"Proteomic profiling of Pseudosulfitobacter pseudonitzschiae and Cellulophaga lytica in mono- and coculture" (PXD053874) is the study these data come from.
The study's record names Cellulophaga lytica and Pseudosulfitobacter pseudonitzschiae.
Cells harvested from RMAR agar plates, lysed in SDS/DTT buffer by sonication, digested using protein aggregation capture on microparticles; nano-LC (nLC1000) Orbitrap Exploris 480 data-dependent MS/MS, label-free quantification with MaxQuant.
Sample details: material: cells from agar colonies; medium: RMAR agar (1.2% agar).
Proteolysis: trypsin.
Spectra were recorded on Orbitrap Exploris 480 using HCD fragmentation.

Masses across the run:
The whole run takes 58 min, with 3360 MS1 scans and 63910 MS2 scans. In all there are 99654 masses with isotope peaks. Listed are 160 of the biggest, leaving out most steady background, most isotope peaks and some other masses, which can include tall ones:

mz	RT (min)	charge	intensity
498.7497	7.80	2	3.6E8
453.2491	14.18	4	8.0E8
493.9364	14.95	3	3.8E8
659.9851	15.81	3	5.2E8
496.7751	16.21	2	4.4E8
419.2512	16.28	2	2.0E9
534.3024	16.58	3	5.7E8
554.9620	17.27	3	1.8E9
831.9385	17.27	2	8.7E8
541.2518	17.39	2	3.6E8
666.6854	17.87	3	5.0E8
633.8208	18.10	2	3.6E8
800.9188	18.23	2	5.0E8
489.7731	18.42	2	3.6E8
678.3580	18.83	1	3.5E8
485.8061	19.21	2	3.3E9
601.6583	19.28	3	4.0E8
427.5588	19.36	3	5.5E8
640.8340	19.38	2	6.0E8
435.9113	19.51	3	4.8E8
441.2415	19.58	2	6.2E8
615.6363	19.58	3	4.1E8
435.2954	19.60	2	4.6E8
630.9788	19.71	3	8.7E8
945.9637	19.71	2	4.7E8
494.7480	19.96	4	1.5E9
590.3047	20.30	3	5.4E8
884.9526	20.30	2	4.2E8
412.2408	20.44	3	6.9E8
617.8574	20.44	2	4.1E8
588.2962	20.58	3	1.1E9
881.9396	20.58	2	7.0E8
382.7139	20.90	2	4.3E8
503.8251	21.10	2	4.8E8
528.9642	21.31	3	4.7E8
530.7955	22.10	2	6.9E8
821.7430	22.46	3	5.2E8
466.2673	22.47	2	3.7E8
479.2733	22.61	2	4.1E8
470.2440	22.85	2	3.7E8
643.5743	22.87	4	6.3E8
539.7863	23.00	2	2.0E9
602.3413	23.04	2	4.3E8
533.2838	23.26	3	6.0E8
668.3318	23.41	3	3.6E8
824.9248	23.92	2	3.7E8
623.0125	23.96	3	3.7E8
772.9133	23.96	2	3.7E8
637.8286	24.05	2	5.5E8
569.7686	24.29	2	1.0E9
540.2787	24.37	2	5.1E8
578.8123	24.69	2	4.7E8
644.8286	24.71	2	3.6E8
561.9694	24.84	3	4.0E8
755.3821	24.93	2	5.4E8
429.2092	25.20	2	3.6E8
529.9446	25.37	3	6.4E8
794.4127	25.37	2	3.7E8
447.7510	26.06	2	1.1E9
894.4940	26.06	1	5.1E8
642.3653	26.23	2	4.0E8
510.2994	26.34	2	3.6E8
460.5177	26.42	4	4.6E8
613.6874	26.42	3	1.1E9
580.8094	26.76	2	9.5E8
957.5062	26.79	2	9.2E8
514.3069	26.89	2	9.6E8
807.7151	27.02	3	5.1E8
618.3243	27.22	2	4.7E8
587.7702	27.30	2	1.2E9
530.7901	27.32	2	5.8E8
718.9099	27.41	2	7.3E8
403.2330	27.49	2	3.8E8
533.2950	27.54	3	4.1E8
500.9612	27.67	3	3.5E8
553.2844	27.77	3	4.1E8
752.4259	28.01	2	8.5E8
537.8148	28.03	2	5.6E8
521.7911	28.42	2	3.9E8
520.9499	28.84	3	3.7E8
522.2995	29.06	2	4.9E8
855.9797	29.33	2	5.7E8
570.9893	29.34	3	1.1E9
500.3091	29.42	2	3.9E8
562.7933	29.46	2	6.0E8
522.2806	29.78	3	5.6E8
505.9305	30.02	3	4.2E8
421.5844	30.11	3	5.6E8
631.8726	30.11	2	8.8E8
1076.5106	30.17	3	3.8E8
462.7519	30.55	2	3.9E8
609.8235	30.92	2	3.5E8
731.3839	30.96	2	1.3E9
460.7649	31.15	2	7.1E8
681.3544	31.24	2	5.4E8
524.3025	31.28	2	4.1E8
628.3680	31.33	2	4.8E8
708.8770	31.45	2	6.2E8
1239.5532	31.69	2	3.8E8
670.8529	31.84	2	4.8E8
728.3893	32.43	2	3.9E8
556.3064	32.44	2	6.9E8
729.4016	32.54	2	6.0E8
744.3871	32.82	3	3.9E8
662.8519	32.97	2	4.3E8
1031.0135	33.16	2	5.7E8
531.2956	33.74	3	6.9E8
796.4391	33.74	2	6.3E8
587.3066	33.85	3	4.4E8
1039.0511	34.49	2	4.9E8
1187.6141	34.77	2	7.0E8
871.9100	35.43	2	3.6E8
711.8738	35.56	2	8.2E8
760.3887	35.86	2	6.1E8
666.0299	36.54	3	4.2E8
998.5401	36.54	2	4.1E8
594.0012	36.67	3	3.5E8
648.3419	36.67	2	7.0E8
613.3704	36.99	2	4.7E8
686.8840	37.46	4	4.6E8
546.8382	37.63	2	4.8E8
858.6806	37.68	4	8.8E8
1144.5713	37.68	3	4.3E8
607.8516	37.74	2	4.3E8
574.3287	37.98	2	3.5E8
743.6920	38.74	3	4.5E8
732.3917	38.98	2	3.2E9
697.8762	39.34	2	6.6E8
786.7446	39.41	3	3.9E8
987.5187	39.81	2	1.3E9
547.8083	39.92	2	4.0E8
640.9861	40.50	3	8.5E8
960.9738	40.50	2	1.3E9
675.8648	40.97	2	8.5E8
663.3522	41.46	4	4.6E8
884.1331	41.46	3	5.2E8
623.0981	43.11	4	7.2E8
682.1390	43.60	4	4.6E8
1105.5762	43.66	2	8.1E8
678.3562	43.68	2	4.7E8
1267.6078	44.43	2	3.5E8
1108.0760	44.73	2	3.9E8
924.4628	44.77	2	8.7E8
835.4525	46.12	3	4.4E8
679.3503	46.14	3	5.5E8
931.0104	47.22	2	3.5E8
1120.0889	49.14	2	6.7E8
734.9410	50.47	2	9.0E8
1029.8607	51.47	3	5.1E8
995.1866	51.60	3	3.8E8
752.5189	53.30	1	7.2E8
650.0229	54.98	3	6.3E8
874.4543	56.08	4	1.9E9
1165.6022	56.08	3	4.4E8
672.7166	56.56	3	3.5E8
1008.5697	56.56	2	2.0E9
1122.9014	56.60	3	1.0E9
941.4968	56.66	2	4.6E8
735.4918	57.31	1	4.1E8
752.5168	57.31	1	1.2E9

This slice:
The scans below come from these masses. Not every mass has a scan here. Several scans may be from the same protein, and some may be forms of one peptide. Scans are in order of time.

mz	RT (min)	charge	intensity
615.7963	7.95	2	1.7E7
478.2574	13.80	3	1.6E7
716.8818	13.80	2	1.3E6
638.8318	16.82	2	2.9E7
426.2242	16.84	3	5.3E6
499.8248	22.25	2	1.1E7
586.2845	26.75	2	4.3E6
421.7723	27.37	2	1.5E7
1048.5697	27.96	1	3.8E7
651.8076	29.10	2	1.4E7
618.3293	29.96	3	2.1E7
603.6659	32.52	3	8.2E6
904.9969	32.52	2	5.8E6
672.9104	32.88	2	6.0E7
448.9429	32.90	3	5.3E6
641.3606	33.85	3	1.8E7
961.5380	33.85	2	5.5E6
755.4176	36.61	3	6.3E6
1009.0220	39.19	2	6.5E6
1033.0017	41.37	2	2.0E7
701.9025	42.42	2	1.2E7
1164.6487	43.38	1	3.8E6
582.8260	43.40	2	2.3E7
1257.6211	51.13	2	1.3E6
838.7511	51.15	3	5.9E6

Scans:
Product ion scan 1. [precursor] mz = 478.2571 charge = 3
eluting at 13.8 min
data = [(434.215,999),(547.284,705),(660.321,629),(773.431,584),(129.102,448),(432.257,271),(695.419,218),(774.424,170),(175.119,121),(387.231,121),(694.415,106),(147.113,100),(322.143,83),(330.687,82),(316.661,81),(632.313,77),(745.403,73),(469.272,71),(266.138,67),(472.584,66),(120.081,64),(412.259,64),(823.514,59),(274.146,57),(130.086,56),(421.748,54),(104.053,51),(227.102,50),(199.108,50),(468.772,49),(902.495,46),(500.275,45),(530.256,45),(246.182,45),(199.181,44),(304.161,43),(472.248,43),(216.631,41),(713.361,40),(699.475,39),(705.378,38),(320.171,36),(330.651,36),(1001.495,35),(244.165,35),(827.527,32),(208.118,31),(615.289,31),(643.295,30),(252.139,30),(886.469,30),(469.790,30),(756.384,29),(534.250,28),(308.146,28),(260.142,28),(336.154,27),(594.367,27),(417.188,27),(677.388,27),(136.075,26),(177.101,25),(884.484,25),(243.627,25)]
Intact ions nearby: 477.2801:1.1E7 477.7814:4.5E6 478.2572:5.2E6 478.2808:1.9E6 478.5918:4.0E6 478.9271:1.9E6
Best match: RYNPELIDKER
Reliability: confident
Alternative assignments: nothing close
Fragment matches: 434.215 b(3), 547.284 y(4), 432.257 y(3), 175.119 y(1), 387.231 y(6)^2+, 322.143 b(5)-NH3^2+, 330.687 y(5)^2+, 266.138 b(4)^2+, 472.584 prec-NH3^3+, 274.146 y(4)^2+, 227.102 internal-PE, 199.108 internal-PE-CO, 902.495 y(7), 500.275 y(8)^2+, 530.256 y(4)-NH3, 304.161 y(2), 472.248 prec-H2O^3+, 216.631 y(3)^2+, 320.171 b(2), 208.118 y(3)-NH3^2+, 417.188 b(3)-NH3, 136.075 imm(Y), 884.484 y(7)-H2O

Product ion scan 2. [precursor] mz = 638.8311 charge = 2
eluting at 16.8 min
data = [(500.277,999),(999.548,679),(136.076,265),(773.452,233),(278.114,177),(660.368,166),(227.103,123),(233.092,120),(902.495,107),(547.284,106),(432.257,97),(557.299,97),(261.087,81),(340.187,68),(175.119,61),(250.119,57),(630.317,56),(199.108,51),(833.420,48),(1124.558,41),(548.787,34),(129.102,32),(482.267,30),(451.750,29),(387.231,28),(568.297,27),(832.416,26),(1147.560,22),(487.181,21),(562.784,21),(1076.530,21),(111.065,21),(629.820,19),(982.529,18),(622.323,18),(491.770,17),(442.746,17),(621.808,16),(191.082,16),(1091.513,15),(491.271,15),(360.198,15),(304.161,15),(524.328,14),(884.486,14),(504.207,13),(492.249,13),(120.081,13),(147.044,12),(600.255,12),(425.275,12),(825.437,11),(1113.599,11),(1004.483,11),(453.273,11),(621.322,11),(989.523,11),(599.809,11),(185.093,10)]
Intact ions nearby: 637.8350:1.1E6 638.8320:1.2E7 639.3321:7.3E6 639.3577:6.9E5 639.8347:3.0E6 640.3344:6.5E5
Relative to scan 1, the neutral mass is about 156.10 Da lighter. Recurring here: that scan's y(1), y(2), y(3), y(4), y(6)^2+, y(7) and y(8)^2+. Moved by the same mass: scan 1's b(3) to 278.114 (b(2) here).
Best match: YNPELIDKER
Reliability: confident
Alternative assignments: nothing close
Fragment matches: 500.277 y(8)^2+, 999.548 y(8), 136.076 imm(Y), 773.452 y(6), 278.114 b(2), 660.368 y(5), 227.103 internal-PE, 902.495 y(7), 547.284 y(4), 432.257 y(3), 557.299 y(9)^2+, 261.087 b(2)-NH3, 340.187 internal-PEL, 175.119 y(1), 250.119 a(2), 630.317 prec-NH3^2+, 199.108 internal-PE-CO, 548.787 y(9)-NH3^2+, 451.750 y(7)^2+, 387.231 y(6)^2+, 568.297 internal-PELID, 487.181 b(4)-NH3, 629.820 prec-H2O^2+, 982.529 y(8)-NH3, 491.770 y(8)-H2O^2+ M+1, 442.746 y(7)-H2O^2+, 491.271 y(8)-H2O^2+, 304.161 y(2), 884.486 y(7)-H2O, 504.207 b(4), 1113.599 y(9), 453.273 internal-PELI

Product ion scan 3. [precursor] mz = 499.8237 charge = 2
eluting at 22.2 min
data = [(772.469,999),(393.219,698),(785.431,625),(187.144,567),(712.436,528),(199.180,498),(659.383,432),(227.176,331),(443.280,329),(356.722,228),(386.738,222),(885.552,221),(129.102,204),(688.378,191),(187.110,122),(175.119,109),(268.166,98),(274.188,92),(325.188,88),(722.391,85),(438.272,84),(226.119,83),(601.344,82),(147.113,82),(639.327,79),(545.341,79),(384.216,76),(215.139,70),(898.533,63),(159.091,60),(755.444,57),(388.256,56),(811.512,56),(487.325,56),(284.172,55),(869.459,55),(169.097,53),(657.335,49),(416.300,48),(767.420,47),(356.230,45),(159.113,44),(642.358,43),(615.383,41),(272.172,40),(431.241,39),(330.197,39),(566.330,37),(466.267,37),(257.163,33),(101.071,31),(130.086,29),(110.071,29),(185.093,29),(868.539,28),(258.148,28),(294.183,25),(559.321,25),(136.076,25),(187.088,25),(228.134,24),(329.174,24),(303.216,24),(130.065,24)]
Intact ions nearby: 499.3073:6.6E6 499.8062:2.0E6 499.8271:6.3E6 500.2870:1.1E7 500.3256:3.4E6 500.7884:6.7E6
Best match: ILLNELKR
Reliability: confident
Alternative assignments: nothing close
Fragment matches: 772.469 y(6), 199.180 a(2), 659.383 y(5), 227.176 b(2), 443.280 y(7)^2+, 386.738 y(6)^2+, 885.552 y(7), 175.119 y(1), 545.341 y(4), 755.444 y(6)-NH3, 416.300 y(3), 642.358 y(5)-NH3, 330.197 y(5)^2+, 228.134 internal-LN, 303.216 y(2)
Further peaks fit a co-eluting peptide: VSVPQVIQK/2 at m/z 499.31, with 147.113 y(1), 187.110 b(2), 388.256 y(3), 487.325 y(4), 615.383 y(5), 712.436 y(6), 898.533 y(8)

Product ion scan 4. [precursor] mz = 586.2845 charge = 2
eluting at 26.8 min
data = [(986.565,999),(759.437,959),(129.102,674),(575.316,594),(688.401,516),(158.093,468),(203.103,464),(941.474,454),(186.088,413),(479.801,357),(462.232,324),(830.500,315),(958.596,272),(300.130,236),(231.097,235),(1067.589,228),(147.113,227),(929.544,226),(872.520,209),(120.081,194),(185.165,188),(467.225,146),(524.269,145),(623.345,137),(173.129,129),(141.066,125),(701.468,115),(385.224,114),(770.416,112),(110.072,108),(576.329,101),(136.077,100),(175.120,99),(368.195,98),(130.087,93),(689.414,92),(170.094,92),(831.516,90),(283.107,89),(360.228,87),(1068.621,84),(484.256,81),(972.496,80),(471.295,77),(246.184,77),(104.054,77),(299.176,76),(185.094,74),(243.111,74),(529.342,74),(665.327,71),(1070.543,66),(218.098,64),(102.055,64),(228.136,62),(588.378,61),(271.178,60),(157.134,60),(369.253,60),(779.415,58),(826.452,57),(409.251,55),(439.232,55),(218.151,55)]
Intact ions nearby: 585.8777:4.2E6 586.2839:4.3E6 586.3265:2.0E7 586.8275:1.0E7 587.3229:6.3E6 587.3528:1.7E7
Best match: TEGNFVDYVK
Reliability: confident
Alternative assignments: nothing close
Fragment matches: 129.102 y(1)-H2O, 203.103 a(2), 941.474 y(8), 462.232 y(8)-H2O^2+, 231.097 b(2), 147.113 y(1), 120.081 imm(F), 524.269 y(4), 623.345 y(5), 770.416 y(6), 136.077 imm(Y), 130.087 y(1)-NH3, 246.184 y(2), 102.055 imm(E), 409.251 y(3)
Further peaks fit a co-eluting peptide: NAGGLAIIGTER/2 at m/z 586.33, with 175.120 y(1), 186.088 b(2), 243.111 b(3), 300.130 b(4), 484.256 b(6), 575.316 y(5), 688.401 y(6), 759.437 y(7), 872.520 y(8), 929.544 y(9), 986.565 y(10)

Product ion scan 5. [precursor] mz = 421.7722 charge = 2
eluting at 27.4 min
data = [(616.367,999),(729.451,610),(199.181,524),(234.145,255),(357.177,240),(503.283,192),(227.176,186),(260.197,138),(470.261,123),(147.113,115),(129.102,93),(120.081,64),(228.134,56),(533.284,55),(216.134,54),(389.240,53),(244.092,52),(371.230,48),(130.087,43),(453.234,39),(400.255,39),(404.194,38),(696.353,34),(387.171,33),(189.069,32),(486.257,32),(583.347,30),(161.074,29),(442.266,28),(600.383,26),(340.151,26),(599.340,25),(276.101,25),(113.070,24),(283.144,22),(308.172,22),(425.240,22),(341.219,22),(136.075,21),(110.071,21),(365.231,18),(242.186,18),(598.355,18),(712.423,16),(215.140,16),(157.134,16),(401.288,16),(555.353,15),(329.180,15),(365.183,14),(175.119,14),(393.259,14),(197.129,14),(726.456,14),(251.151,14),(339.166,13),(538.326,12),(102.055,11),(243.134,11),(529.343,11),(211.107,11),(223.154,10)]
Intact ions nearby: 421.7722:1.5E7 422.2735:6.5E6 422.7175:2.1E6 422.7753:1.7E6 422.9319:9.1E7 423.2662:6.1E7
Against scan 3, this peptide measures about 156.10 Da lighter. The peaks in common include that scan's b(2). Shifted by that mass: scan 3's y(2) to 147.113 (y(1) here), y(3) to 260.197 (y(2) here), y(4) to 389.240 (y(3) here), y(5) to 503.283 (y(4) here), y(6) to 616.367 (y(5) here).
Best match: ILLNELK
Reliability: confident
Alternative assignments: nothing close
Fragment matches: 616.367 y(5), 729.451 y(6), 199.181 a(2), 357.177 internal-LNE, 503.283 y(4), 227.176 b(2), 260.197 y(2), 470.261 internal-LLNE, 147.113 y(1), 129.102 y(1)-H2O, 228.134 internal-LN, 389.240 y(3), 244.092 internal-NE, 371.230 y(3)-H2O, 130.087 y(1)-NH3, 486.257 y(4)-NH3, 583.347 b(5), 599.340 y(5)-NH3, 341.219 internal-LLN, 365.231 y(6)^2+, 242.186 y(2)-H2O, 598.355 y(5)-H2O, 712.423 y(6)-NH3, 215.140 internal-EL-CO, 555.353 a(5), 339.166 internal-LNE-H2O, 102.055 imm(E), 243.134 internal-EL

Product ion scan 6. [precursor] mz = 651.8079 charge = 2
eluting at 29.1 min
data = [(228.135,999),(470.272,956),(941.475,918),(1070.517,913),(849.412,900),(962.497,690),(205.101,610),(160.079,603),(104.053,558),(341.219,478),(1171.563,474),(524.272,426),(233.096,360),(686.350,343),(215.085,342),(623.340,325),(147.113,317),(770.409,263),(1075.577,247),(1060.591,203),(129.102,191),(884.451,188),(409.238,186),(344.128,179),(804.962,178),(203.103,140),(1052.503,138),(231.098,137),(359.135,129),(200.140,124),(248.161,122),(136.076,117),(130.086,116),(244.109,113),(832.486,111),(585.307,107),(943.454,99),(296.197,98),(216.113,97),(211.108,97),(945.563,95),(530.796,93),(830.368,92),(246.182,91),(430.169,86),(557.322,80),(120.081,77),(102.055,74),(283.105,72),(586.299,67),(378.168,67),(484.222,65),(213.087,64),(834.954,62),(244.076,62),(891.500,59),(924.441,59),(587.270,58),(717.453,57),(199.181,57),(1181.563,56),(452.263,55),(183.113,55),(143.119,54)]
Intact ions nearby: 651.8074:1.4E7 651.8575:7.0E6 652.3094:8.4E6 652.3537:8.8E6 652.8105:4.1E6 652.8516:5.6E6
Compared with scan 4, the neutral mass is about 131.05 Da heavier. The peaks in common include that scan's y(1), y(2), y(4), y(5), y(6) and y(8).
Best match: MTEGNFVDYVK
Reliability: confident
Alternative assignments: nothing close
Fragment matches: 941.475 y(8), 1070.517 y(9), 205.101 a(2), 104.053 imm(M), 1171.563 y(10), 524.272 y(4), 233.096 b(2), 215.085 b(2)-H2O, 623.340 y(5), 147.113 y(1), 770.409 y(6), 129.102 y(1)-H2O, 884.451 y(7), 344.128 b(3)-H2O, 203.103 internal-TE-CO, 1052.503 y(9)-H2O, 231.098 internal-TE, 136.076 imm(Y), 130.086 y(1)-NH3, 246.182 y(2), 120.081 imm(F), 102.055 imm(E), 378.168 internal-VDY, 213.087 internal-TE-H2O, 924.441 y(8)-NH3
Further peaks fit a co-eluting peptide: GWDLDKDIITK/2 at m/z 652.35, with 244.109 b(2), 248.161 y(2), 359.135 b(3), 717.453 y(6), 830.368 b(7), 943.454 b(8), 945.563 y(8), 1060.591 y(9)

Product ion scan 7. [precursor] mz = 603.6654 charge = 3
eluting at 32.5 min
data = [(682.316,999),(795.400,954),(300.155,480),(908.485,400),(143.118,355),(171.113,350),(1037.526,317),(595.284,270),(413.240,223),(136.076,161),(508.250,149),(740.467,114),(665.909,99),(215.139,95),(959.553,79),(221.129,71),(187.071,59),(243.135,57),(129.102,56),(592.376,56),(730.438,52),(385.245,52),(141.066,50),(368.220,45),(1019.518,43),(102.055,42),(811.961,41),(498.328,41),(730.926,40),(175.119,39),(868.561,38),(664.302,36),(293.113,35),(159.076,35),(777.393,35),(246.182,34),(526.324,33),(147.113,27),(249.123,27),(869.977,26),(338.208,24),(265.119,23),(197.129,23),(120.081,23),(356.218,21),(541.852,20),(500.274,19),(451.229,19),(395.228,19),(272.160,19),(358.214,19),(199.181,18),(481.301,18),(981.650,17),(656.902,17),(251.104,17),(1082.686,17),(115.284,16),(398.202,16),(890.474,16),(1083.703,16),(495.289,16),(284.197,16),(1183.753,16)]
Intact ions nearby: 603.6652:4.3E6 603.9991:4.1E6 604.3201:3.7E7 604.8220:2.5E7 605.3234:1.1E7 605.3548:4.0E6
Best match: ADYEFTTLKPNLGIVK
Reliability: fairly confident
Alternative assignments: nothing close
Fragment matches: 136.076 imm(Y), 740.467 y(7), 665.909 y(12)^2+, 187.071 b(2), 129.102 y(1)-H2O, 592.376 y(11)^2+, 730.438 y(13)^2+, 102.055 imm(E), 811.961 y(14)^2+, 868.561 y(8), 159.076 a(2), 246.182 y(2), 147.113 y(1), 120.081 imm(F), 541.852 y(10)^2+, 981.650 y(9), 656.902 y(12)-H2O^2+, 1082.686 y(10), 1183.753 y(11)

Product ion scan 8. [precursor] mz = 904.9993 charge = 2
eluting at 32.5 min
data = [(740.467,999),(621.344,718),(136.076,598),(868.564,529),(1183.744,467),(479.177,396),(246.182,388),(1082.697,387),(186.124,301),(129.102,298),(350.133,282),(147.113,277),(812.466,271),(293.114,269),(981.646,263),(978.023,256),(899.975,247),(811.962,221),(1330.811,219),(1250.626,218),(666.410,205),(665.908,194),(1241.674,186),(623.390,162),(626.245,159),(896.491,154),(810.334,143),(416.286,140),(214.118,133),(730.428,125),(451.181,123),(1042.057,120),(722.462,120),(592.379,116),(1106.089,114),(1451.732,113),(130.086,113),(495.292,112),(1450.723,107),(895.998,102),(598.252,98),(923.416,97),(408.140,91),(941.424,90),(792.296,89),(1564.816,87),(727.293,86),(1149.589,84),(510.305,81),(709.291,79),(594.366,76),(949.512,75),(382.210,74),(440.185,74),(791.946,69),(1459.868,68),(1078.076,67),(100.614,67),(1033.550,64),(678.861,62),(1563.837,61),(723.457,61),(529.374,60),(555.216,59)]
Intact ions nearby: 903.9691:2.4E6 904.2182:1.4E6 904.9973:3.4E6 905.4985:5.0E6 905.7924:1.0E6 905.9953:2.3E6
Same neutral mass as scan 7, at another charge and at about the same time. Recurring here: scan 7's y(8), y(9), y(10), y(11), y(11)^2+, y(12)^2+, y(13)^2+ and y(14)^2+.
Best match: ADYEFTTLKPNLGIVK
Reliability: confident
Alternative assignments: nothing close
Fragment matches: 740.467 y(7), 136.076 imm(Y), 868.564 y(8), 1183.744 y(11), 479.177 b(4), 246.182 y(2), 1082.697 y(10), 129.102 y(1)-H2O, 350.133 b(3), 147.113 y(1), 812.466 y(14)^2+ M+1, 293.114 internal-YE, 981.646 y(9), 811.962 y(14)^2+, 1330.811 y(12), 666.410 y(12)^2+ M+1, 665.908 y(12)^2+, 626.245 b(5), 896.491 prec-NH3^2+, 810.334 b(7)-H2O, 416.286 y(4), 730.428 y(13)^2+, 451.181 a(4), 592.379 y(11)^2+, 1451.732 b(13) M+1, 130.086 y(1)-NH3, 495.292 internal-PNLGI, 1450.723 b(13), 895.998 prec-H2O^2+, 598.252 a(5), 923.416 b(8)-H2O, 408.140 internal-DYE, 941.424 b(8), 727.293 b(6), 709.291 b(6)-H2O, 594.366 internal-PNLGIV, 382.210 internal-PNLG, 440.185 internal-YEF, 1459.868 y(13), 529.374 y(5)

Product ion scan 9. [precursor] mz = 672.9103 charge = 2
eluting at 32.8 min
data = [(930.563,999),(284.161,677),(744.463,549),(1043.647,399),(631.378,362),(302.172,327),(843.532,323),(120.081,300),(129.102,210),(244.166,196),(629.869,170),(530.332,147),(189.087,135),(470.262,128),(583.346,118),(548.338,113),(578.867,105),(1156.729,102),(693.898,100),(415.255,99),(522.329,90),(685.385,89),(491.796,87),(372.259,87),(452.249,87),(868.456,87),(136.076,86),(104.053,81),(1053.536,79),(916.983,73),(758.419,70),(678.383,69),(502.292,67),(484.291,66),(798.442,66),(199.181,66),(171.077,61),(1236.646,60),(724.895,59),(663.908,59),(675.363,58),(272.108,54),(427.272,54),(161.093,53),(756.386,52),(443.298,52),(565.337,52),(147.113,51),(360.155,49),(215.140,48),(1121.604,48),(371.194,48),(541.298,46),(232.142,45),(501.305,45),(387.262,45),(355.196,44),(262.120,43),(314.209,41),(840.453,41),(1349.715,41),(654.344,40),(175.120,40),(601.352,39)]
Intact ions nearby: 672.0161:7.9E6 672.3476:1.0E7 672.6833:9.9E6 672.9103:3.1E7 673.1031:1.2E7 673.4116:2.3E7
Best match: STLLSVLTSAKPK
Reliability: confident
Alternative assignments: nothing close
Fragment matches: 930.563 y(9), 284.161 b(3)-H2O, 744.463 y(7), 1043.647 y(10), 631.378 y(6), 302.172 b(3), 843.532 y(8), 129.102 y(1)-H2O, 244.166 y(2), 530.332 y(5), 189.087 b(2), 583.346 b(6)-H2O, 578.867 y(11)^2+, 1156.729 y(11), 415.255 b(4), 522.329 y(10)^2+, 372.259 y(3), 502.292 b(5), 171.077 b(2)-H2O, 663.908 prec-H2O^2+, 161.093 a(2), 443.298 y(4), 147.113 y(1), 215.140 internal-TL, 387.262 a(4), 314.209 internal-LLS, 601.352 b(6)

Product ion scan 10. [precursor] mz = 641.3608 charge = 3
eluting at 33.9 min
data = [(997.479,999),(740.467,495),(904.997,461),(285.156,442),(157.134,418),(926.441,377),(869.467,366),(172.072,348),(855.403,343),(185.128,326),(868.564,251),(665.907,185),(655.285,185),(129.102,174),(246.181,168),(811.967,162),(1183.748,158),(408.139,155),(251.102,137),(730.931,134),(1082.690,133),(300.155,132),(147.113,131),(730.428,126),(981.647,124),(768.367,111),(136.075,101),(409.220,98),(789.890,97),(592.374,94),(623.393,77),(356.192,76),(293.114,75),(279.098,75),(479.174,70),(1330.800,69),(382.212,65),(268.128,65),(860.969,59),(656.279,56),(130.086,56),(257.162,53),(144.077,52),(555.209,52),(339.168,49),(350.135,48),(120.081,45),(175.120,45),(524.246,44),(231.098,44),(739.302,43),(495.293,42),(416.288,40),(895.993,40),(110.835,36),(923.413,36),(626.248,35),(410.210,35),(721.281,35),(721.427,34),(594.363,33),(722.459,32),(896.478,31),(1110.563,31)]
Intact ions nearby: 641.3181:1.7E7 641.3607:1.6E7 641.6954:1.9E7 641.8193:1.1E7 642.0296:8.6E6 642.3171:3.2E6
Relative to scan 8, this peptide measures about 113.08 Da heavier. Recurring here: scan 8's y(9), y(10), y(11), y(11)^2+, y(12), y(12)^2+, y(13)^2+ and y(14)^2+.
Best match: IADYEFTTLKPNLGIVK
Reliability: confident
Alternative assignments: nothing close
Fragment matches: 740.467 y(7), 904.997 y(16)^2+, 157.134 a(2), 869.467 y(15)^2+, 185.128 b(2), 868.564 y(8), 665.907 y(12)^2+, 129.102 y(1)-H2O, 246.181 y(2), 811.967 y(14)^2+, 1183.748 y(11), 408.139 internal-DYE, 251.102 internal-DY-CO, 730.931 y(13)^2+ M+1, 1082.690 y(10), 300.155 b(3), 147.113 y(1), 730.428 y(13)^2+, 981.647 y(9), 136.075 imm(Y), 592.374 y(11)^2+, 293.114 internal-YE, 279.098 internal-DY, 479.174 internal-ADYE, 1330.800 y(12), 382.212 internal-PNLG, 860.969 y(15)-NH3^2+, 130.086 y(1)-NH3, 555.209 internal-DYEF, 350.135 internal-ADY, 120.081 imm(F), 495.293 internal-PNLGI, 416.288 y(4), 895.993 y(16)-H2O^2+, 923.413 b(8)-H2O, 721.427 y(13)-H2O^2+, 594.363 internal-PNLGIV, 896.478 y(16)-NH3^2+
Further peaks fit a co-eluting peptide: NGIAASIMDYAR/2 at m/z 641.32, with 172.072 b(2), 175.120 y(1), 285.156 b(3), 356.192 b(4), 409.220 y(3), 524.246 y(4), 655.285 y(5), 768.367 y(6), 855.403 y(7), 926.441 y(8), 997.479 y(9), 1110.563 y(10)

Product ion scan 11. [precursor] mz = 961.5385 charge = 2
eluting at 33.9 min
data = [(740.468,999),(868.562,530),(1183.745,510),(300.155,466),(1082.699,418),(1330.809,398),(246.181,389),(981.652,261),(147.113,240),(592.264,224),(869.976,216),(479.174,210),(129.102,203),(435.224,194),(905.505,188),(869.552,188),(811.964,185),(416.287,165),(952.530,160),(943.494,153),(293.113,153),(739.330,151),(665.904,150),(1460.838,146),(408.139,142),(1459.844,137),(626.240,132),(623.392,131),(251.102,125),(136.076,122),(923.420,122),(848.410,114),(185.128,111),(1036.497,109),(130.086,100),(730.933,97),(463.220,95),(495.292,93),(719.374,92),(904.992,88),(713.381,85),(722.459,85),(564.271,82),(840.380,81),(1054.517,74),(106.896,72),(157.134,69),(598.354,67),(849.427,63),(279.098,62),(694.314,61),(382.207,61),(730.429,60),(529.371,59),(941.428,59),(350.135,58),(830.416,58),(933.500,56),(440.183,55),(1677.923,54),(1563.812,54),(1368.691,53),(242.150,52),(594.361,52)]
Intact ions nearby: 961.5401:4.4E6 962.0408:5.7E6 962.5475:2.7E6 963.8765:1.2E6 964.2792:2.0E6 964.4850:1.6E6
The same neutral mass as scan 10, in a different charge state and at about the same time. Recurring here: scan 10's y(9), y(10), y(11), y(12), y(12)^2+, y(13)^2+, y(14)^2+ and y(16)^2+.
Best match: IADYEFTTLKPNLGIVK
Reliability: confident
Alternative assignments: nothing close
Fragment matches: 740.468 y(7), 868.562 y(8), 1183.745 y(11), 300.155 b(3), 1082.699 y(10), 1330.809 y(12), 246.181 y(2), 981.652 y(9), 147.113 y(1), 592.264 b(5), 479.174 internal-ADYE, 129.102 y(1)-H2O, 435.224 a(4), 811.964 y(14)^2+, 416.287 y(4), 952.530 prec-H2O^2+, 293.113 internal-YE, 739.330 b(6), 665.904 y(12)^2+, 1460.838 y(13) M+1, 408.139 internal-DYE, 1459.844 y(13), 251.102 internal-DY-CO, 136.076 imm(Y), 923.420 b(8)-H2O, 185.128 b(2), 1036.497 b(9)-H2O, 130.086 y(1)-NH3, 730.933 y(13)^2+ M+1, 463.220 b(4), 495.292 internal-PNLGI, 904.992 y(16)^2+, 840.380 b(7), 1054.517 b(9), 157.134 a(2), 279.098 internal-DY, 382.207 internal-PNLG, 730.429 y(13)^2+, 529.371 y(5), 941.428 b(8), 350.135 internal-ADY, 440.183 internal-YEF, 1563.812 b(14), 594.361 internal-PNLGIV

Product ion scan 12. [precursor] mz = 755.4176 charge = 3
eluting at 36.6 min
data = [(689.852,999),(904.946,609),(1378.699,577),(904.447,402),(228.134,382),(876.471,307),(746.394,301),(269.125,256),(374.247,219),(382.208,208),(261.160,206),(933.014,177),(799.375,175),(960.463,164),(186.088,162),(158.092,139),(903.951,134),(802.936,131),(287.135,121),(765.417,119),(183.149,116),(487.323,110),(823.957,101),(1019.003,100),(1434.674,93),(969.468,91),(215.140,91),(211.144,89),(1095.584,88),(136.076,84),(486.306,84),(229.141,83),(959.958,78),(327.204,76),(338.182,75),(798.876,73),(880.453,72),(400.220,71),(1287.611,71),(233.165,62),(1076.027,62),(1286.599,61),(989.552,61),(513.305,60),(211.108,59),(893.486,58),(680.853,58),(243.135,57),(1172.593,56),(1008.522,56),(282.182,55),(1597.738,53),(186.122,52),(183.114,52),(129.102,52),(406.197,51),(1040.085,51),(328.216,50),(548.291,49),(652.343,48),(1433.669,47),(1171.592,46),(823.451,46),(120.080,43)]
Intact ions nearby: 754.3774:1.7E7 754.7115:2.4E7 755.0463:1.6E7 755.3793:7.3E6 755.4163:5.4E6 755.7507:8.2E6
Best match: NATLLFLIPADSKDIGKEYR
Reliability: confident
Alternative assignments: nothing close
Fragment matches: 689.852 y(12)^2+, 1378.699 y(12), 876.471 y(15)^2+, 746.394 y(13)^2+, 269.125 b(3)-H2O, 382.208 b(4)-H2O, 261.160 internal-LF, 933.014 y(16)^2+, 186.088 b(2), 158.092 a(2), 802.936 y(14)^2+, 287.135 b(3), 183.149 internal-IP-CO, 215.140 internal-TL, 211.144 internal-IP, 1095.584 y(9), 136.076 imm(Y), 338.182 y(2), 880.453 y(7), 400.220 b(4), 233.165 internal-LF-CO, 989.552 y(17)^2+, 513.305 b(5), 680.853 y(12)-H2O^2+, 282.182 internal-IPA, 186.122 internal-GK, 1040.085 y(18)^2+, 548.291 y(9)^2+, 652.343 y(5), 120.080 imm(F)

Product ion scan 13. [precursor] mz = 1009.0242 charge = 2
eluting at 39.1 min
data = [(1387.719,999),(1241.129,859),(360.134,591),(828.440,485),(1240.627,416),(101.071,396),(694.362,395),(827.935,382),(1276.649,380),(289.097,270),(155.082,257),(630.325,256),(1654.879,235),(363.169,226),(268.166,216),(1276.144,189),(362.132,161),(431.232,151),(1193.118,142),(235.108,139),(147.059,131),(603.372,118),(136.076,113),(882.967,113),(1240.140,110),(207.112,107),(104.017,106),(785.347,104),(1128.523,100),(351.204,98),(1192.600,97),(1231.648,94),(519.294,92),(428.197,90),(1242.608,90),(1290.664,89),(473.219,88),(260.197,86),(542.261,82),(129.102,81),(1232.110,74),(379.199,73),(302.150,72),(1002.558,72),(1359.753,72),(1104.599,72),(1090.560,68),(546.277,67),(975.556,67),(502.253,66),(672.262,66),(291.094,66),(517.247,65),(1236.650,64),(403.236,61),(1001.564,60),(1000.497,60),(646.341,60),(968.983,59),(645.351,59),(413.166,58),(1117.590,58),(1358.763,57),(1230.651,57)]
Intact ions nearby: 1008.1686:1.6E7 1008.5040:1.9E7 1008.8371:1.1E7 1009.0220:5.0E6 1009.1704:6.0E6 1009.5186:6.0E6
Best match: YAQPGLPGEEMQITLELK
Reliability: confident
Alternative assignments: nothing close
Fragment matches: 1387.719 y(12), 828.440 y(15)^2+ M+1, 101.071 imm(Q), 694.362 y(12)^2+, 827.935 y(15)^2+, 630.325 b(6), 1654.879 y(15), 363.169 b(3), 268.166 internal-PGL, 235.108 b(2), 603.372 y(5), 136.076 imm(Y), 882.967 y(16)-H2O^2+, 207.112 a(2), 1290.664 y(11), 260.197 y(2), 129.102 y(1)-H2O, 1104.599 y(9), 975.556 y(8), 517.247 b(5), 413.166 internal-PGEE

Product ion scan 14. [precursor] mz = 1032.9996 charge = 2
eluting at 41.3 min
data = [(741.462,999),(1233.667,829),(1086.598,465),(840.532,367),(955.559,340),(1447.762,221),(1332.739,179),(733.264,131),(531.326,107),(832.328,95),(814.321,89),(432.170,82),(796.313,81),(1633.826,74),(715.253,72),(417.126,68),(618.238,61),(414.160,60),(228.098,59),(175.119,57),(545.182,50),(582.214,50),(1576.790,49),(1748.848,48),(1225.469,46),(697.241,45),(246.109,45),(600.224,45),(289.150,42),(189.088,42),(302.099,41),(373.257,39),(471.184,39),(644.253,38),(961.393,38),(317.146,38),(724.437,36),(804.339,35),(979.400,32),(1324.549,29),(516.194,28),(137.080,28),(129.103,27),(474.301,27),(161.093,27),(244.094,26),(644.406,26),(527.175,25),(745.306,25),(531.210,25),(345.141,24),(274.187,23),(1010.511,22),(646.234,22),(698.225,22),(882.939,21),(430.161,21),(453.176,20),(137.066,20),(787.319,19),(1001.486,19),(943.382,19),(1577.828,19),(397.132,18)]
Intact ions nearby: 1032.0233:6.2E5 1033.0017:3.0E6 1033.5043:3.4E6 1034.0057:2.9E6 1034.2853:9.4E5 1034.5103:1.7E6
Best match: STGADGEDVFMDVPLGTVVR
Reliability: confident
Alternative assignments: nothing close
Fragment matches: 741.462 y(7), 1233.667 y(11), 1086.598 y(10), 840.532 y(8), 955.559 y(9), 1447.762 y(13), 1332.739 y(12), 733.264 b(8), 531.326 y(5), 832.328 b(9), 814.321 b(9)-H2O, 432.170 b(5), 1633.826 y(15), 715.253 b(8)-H2O, 417.126 internal-DGED, 618.238 b(7), 414.160 b(5)-H2O, 228.098 b(3)-H2O, 175.119 y(1), 1576.790 y(14), 1748.848 y(16), 1225.469 b(12), 246.109 b(3), 600.224 b(7)-H2O, 289.150 a(4), 189.088 b(2), 302.099 internal-DGE, 373.257 y(3), 471.184 b(6)-H2O, 961.393 b(10)-H2O, 317.146 b(4), 724.437 y(7)-NH3, 804.339 a(9), 979.400 b(10), 1324.549 b(13), 474.301 y(4), 161.093 a(2), 244.094 internal-GAD, 644.406 y(6), 345.141 internal-TGAD, 274.187 y(2)

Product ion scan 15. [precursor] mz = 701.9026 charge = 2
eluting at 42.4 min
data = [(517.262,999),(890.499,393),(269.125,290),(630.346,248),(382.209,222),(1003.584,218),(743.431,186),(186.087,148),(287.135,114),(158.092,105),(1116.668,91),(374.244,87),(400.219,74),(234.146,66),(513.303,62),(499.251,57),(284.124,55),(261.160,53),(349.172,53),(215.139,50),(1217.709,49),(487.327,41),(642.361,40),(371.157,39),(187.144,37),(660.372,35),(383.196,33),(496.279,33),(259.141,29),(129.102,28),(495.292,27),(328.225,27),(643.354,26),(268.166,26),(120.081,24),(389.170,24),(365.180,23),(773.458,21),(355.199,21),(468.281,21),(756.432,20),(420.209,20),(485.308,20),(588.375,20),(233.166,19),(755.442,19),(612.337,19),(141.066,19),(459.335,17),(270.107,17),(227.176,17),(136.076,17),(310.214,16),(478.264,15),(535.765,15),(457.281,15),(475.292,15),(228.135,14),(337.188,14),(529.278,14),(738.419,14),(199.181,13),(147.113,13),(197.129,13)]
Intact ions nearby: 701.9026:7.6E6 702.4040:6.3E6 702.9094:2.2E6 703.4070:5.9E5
Compared with scan 12, the neutral mass is about 861.44 Da lighter. The peaks in common include that scan's b(2), b(3), b(4) and b(5). Moved by the same mass: that scan's y(9) to 234.146 (y(2) here), y(12) to 517.262 (y(5) here).
Best match: NATLLFLIPADSK
Reliability: confident
Alternative assignments: nothing close
Fragment matches: 517.262 y(5), 890.499 y(8), 269.125 b(3)-H2O, 630.346 y(6), 382.209 b(4)-H2O, 1003.584 y(9), 743.431 y(7), 186.087 b(2), 287.135 b(3), 158.092 a(2), 1116.668 y(10), 374.244 internal-LLF, 400.219 b(4), 234.146 y(2), 513.303 b(5), 499.251 y(5)-H2O, 284.124 internal-PAD, 261.160 internal-LF, 349.172 y(3), 215.139 internal-TL, 1217.709 y(11), 487.327 internal-LLFL, 642.361 b(6)-H2O, 371.157 internal-PADS, 187.144 internal-TL-CO, 660.372 b(6), 383.196 b(4)-NH3, 496.279 b(5)-NH3, 259.141 a(3), 129.102 y(1)-H2O, 495.292 b(5)-H2O, 328.225 internal-TLL, 120.081 imm(F), 773.458 b(7), 756.432 b(7)-NH3, 420.209 y(4), 485.308 a(5), 233.166 internal-LF-CO, 755.442 b(7)-H2O, 612.337 y(6)-H2O, 270.107 b(3)-NH3, 227.176 internal-LL, 310.214 internal-TLL-H2O, 475.292 internal-TLLF, 199.181 internal-LL-CO, 147.113 y(1), 197.129 internal-TL-H2O

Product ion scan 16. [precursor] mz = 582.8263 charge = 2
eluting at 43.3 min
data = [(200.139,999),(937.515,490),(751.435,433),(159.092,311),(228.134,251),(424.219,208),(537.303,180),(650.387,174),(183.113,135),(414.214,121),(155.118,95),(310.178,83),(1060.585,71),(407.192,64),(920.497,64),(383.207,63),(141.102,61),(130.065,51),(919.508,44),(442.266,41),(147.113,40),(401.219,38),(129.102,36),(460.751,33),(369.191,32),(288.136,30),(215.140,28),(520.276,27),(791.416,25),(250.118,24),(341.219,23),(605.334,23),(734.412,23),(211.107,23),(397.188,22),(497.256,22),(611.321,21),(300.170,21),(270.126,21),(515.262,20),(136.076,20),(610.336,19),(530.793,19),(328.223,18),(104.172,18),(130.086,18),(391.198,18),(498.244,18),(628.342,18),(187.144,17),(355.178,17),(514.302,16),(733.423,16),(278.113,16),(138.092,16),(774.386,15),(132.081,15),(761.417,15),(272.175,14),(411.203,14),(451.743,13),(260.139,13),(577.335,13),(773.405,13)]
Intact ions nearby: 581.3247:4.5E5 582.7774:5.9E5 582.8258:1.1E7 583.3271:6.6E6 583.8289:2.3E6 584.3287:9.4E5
Best match: NLWTLLNYK
Reliability: confident
Alternative assignments: nothing close
Fragment matches: 200.139 a(2), 937.515 y(7), 751.435 y(6), 159.092 imm(W), 228.134 b(2), 424.219 y(3), 537.303 y(4), 650.387 y(5), 414.214 b(3), 310.178 y(2), 407.192 y(3)-NH3, 383.207 internal-LWT-H2O, 919.508 y(7)-H2O, 442.266 internal-TLLN, 147.113 y(1), 401.219 internal-LWT, 129.102 y(1)-H2O, 460.751 y(7)-NH3^2+, 288.136 internal-WT, 215.140 internal-TL, 520.276 y(4)-NH3, 250.118 internal-NY-CO, 341.219 internal-LLN, 734.412 y(6)-NH3, 211.107 b(2)-NH3, 397.188 b(3)-NH3, 497.256 b(4)-H2O, 611.321 b(5)-NH3, 300.170 internal-LW, 270.126 internal-WT-H2O, 515.262 b(4), 136.076 imm(Y), 610.336 b(5)-H2O, 328.223 internal-TLL, 130.086 y(1)-NH3, 391.198 internal-LNY, 628.342 b(5), 187.144 internal-TL-CO, 514.302 internal-LWTL, 733.423 y(6)-H2O, 278.113 internal-NY, 272.175 internal-LW-CO, 260.139 internal-WT-CO

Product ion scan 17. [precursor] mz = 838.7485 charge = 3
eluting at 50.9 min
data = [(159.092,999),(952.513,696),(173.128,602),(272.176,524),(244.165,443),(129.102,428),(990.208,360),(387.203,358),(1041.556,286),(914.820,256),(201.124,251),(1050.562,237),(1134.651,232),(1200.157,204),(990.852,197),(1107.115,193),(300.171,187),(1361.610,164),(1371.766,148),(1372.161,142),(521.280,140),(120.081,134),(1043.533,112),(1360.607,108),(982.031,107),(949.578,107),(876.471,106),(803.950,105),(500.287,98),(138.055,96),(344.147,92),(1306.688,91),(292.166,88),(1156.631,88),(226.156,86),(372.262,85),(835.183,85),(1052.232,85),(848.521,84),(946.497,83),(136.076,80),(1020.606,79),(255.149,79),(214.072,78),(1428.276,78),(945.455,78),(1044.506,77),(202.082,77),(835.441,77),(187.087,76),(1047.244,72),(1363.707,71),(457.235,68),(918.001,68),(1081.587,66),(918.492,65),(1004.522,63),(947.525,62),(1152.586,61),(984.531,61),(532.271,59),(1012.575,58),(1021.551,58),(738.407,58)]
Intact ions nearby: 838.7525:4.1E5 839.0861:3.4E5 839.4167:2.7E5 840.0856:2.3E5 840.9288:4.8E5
Best match: YRDFQSFVMADIPGIIEGAAEGK
Reliability: tentative
Alternative assignments: nothing close
Fragment matches: 129.102 y(1)-H2O, 1041.556 y(11), 1361.610 b(11) M+1, 521.280 y(11)^2+, 120.081 imm(F), 1360.607 b(11), 136.076 imm(Y), 457.235 y(5)-H2O, 532.271 y(6)

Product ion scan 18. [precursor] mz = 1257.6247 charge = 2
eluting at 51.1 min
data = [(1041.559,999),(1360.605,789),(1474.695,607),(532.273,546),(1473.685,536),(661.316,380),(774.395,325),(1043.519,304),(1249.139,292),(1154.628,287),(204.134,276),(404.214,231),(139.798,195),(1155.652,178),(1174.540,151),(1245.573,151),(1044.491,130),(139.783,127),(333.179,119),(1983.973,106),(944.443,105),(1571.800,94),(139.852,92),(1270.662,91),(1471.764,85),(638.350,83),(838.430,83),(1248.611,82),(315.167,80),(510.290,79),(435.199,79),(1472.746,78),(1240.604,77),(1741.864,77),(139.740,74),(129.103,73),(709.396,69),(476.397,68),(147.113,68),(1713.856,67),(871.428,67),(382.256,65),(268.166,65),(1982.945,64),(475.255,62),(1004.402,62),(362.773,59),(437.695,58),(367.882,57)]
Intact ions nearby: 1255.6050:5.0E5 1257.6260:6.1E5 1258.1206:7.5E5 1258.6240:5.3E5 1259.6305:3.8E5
Best match: YRDFQSFVMADIPGIIEGAAEGK
Reliability: confident
Alternative assignments: nothing close
Fragment matches: 1041.559 y(11), 1360.605 b(11), 1474.695 b(12) M+1, 532.273 y(6), 1473.685 b(12), 661.316 y(7), 774.395 y(8), 1154.628 y(12), 204.134 y(2), 404.214 y(4), 1174.540 b(9), 1245.573 b(10), 333.179 y(3), 1471.764 y(15), 1248.611 prec-H2O^2+, 315.167 y(3)-H2O, 510.290 internal-PGIIE, 435.199 b(3), 129.103 y(1)-H2O, 147.113 y(1), 268.166 internal-IPG, 1982.945 b(17), 475.255 y(5)

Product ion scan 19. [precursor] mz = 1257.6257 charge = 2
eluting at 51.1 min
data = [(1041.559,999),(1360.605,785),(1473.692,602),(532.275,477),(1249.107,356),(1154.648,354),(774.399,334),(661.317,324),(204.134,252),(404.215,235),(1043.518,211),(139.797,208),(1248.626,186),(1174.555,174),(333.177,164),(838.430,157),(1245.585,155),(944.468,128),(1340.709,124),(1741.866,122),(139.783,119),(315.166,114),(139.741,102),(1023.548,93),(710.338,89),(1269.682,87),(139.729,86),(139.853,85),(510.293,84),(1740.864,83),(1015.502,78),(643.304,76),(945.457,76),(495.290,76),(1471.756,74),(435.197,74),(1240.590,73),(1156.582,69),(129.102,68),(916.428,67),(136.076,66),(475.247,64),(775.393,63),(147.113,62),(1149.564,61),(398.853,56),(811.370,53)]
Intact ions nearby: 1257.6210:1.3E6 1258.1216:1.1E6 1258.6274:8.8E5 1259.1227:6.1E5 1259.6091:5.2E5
The same precursor as scan 18 and at about the same time. Recurring here: that scan's y(4), y(5), y(6), y(7), y(8), y(11), y(12) and y(15).
Best match: YRDFQSFVMADIPGIIEGAAEGK
Reliability: confident
Alternative assignments: nothing close
Fragment matches: 1041.559 y(11), 1360.605 b(11), 1473.692 b(12), 532.275 y(6), 1249.107 prec-NH3^2+, 1154.648 y(12), 774.399 y(8), 661.317 y(7), 204.134 y(2), 404.215 y(4), 1248.626 prec-H2O^2+, 1174.555 b(9), 333.177 y(3), 1245.585 b(10), 1340.709 y(14), 1741.866 b(15) M+1, 315.166 y(3)-H2O, 1023.548 y(11)-H2O, 710.338 b(5), 1269.682 y(13), 510.293 internal-PGIIE, 1740.864 b(15), 643.304 y(7)-H2O, 1471.756 y(15), 435.197 b(3), 129.102 y(1)-H2O, 136.076 imm(Y), 475.247 y(5), 147.113 y(1)

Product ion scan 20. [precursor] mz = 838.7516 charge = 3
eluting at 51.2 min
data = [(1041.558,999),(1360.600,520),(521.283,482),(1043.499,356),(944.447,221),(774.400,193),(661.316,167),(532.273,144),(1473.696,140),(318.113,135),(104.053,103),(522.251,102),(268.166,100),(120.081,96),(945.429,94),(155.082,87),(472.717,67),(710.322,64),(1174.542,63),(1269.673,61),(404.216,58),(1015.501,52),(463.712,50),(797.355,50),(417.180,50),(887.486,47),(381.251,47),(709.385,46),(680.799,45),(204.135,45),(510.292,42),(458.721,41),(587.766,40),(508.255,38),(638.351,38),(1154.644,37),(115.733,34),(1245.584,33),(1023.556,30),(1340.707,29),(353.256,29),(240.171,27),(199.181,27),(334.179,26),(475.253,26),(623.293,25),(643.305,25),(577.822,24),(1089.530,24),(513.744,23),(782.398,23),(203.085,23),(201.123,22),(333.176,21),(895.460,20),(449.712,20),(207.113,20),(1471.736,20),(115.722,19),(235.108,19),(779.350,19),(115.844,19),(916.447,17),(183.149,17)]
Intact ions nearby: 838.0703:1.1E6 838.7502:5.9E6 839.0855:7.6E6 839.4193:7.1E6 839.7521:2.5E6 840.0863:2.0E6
Same neutral mass as scan 18, at another charge and at about the same time. Recurring here: scan 18's y(4), y(5), y(6), y(7), y(8), y(11), y(12) and y(15).
Best match: YRDFQSFVMADIPGIIEGAAEGK
Reliability: confident
Alternative assignments: nothing close
Fragment matches: 1041.558 y(11), 1360.600 b(11), 521.283 y(11)^2+, 1043.499 b(8), 774.400 y(8), 661.316 y(7), 532.273 y(6), 1473.696 b(12), 318.113 internal-MAD, 104.053 imm(M), 522.251 b(8)^2+, 268.166 internal-IPG, 120.081 imm(F), 155.082 internal-PG, 472.717 b(7)^2+, 710.322 b(5), 1174.542 b(9), 1269.673 y(13), 404.216 y(4), 1015.501 a(8), 463.712 b(7)-H2O^2+, 797.355 b(6), 417.180 b(3)-H2O, 887.486 y(9), 381.251 internal-IPGI, 680.799 b(11)^2+, 204.135 y(2), 510.292 internal-PGIIE, 587.766 b(9)^2+, 1154.644 y(12), 1245.584 b(10), 1023.556 y(11)-H2O, 1340.707 y(14), 334.179 internal-SFV, 475.253 y(5), 623.293 b(10)^2+, 643.305 y(7)-H2O, 577.822 y(12)^2+, 1089.530 y(21)-NH3^2+, 513.744 b(8)-NH3^2+, 203.085 internal-MA, 333.176 y(3), 207.113 internal-SF-CO, 1471.736 y(15), 235.108 internal-SF, 779.350 b(6)-H2O

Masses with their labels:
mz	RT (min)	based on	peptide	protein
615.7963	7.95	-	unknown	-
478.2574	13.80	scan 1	RYNPELIDKER	obg
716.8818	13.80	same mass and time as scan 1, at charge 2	RYNPELIDKER	obg
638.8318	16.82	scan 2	YNPELIDKER	obg
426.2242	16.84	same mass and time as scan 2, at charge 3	YNPELIDKER	obg
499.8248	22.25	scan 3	ILLNELKR	obg
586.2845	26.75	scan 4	TEGNFVDYVK	obg
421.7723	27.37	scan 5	ILLNELK	obg
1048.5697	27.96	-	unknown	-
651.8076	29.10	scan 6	MTEGNFVDYVK	obg
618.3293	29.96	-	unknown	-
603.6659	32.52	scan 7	ADYEFTTLKPNLGIVK	obg
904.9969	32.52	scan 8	ADYEFTTLKPNLGIVK	obg
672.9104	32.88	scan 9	STLLSVLTSAKPK	obg
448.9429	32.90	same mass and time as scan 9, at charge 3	STLLSVLTSAKPK	obg
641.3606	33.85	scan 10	IADYEFTTLKPNLGIVK	obg
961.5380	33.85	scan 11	IADYEFTTLKPNLGIVK	obg
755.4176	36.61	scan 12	NATLLFLIPADSKDIGKEYR	obg
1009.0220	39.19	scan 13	YAQPGLPGEEMQITLELK	obg
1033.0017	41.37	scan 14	STGADGEDVFMDVPLGTVVR	obg
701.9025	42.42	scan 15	NATLLFLIPADSK	obg
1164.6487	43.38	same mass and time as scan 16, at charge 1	NLWTLLNYK	obg
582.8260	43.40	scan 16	NLWTLLNYK	obg
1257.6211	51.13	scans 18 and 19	YRDFQSFVMADIPGIIEGAAEGK	obg
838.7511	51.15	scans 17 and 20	YRDFQSFVMADIPGIIEGAAEGK	obg

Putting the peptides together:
- Scans 1, 2, 3, 4, 5, 6, 7, 8, 9, 10, 11, 12, 13, 14, 15, 16, 18, 19 and 20: 15 peptides of GTPase Obg (obg, F0REG0). These scans cover residues 1-11, 55-63, 81-100, 143-160, 176-228 and 241-278 of its 333 residues. Scan 17 may belong here too.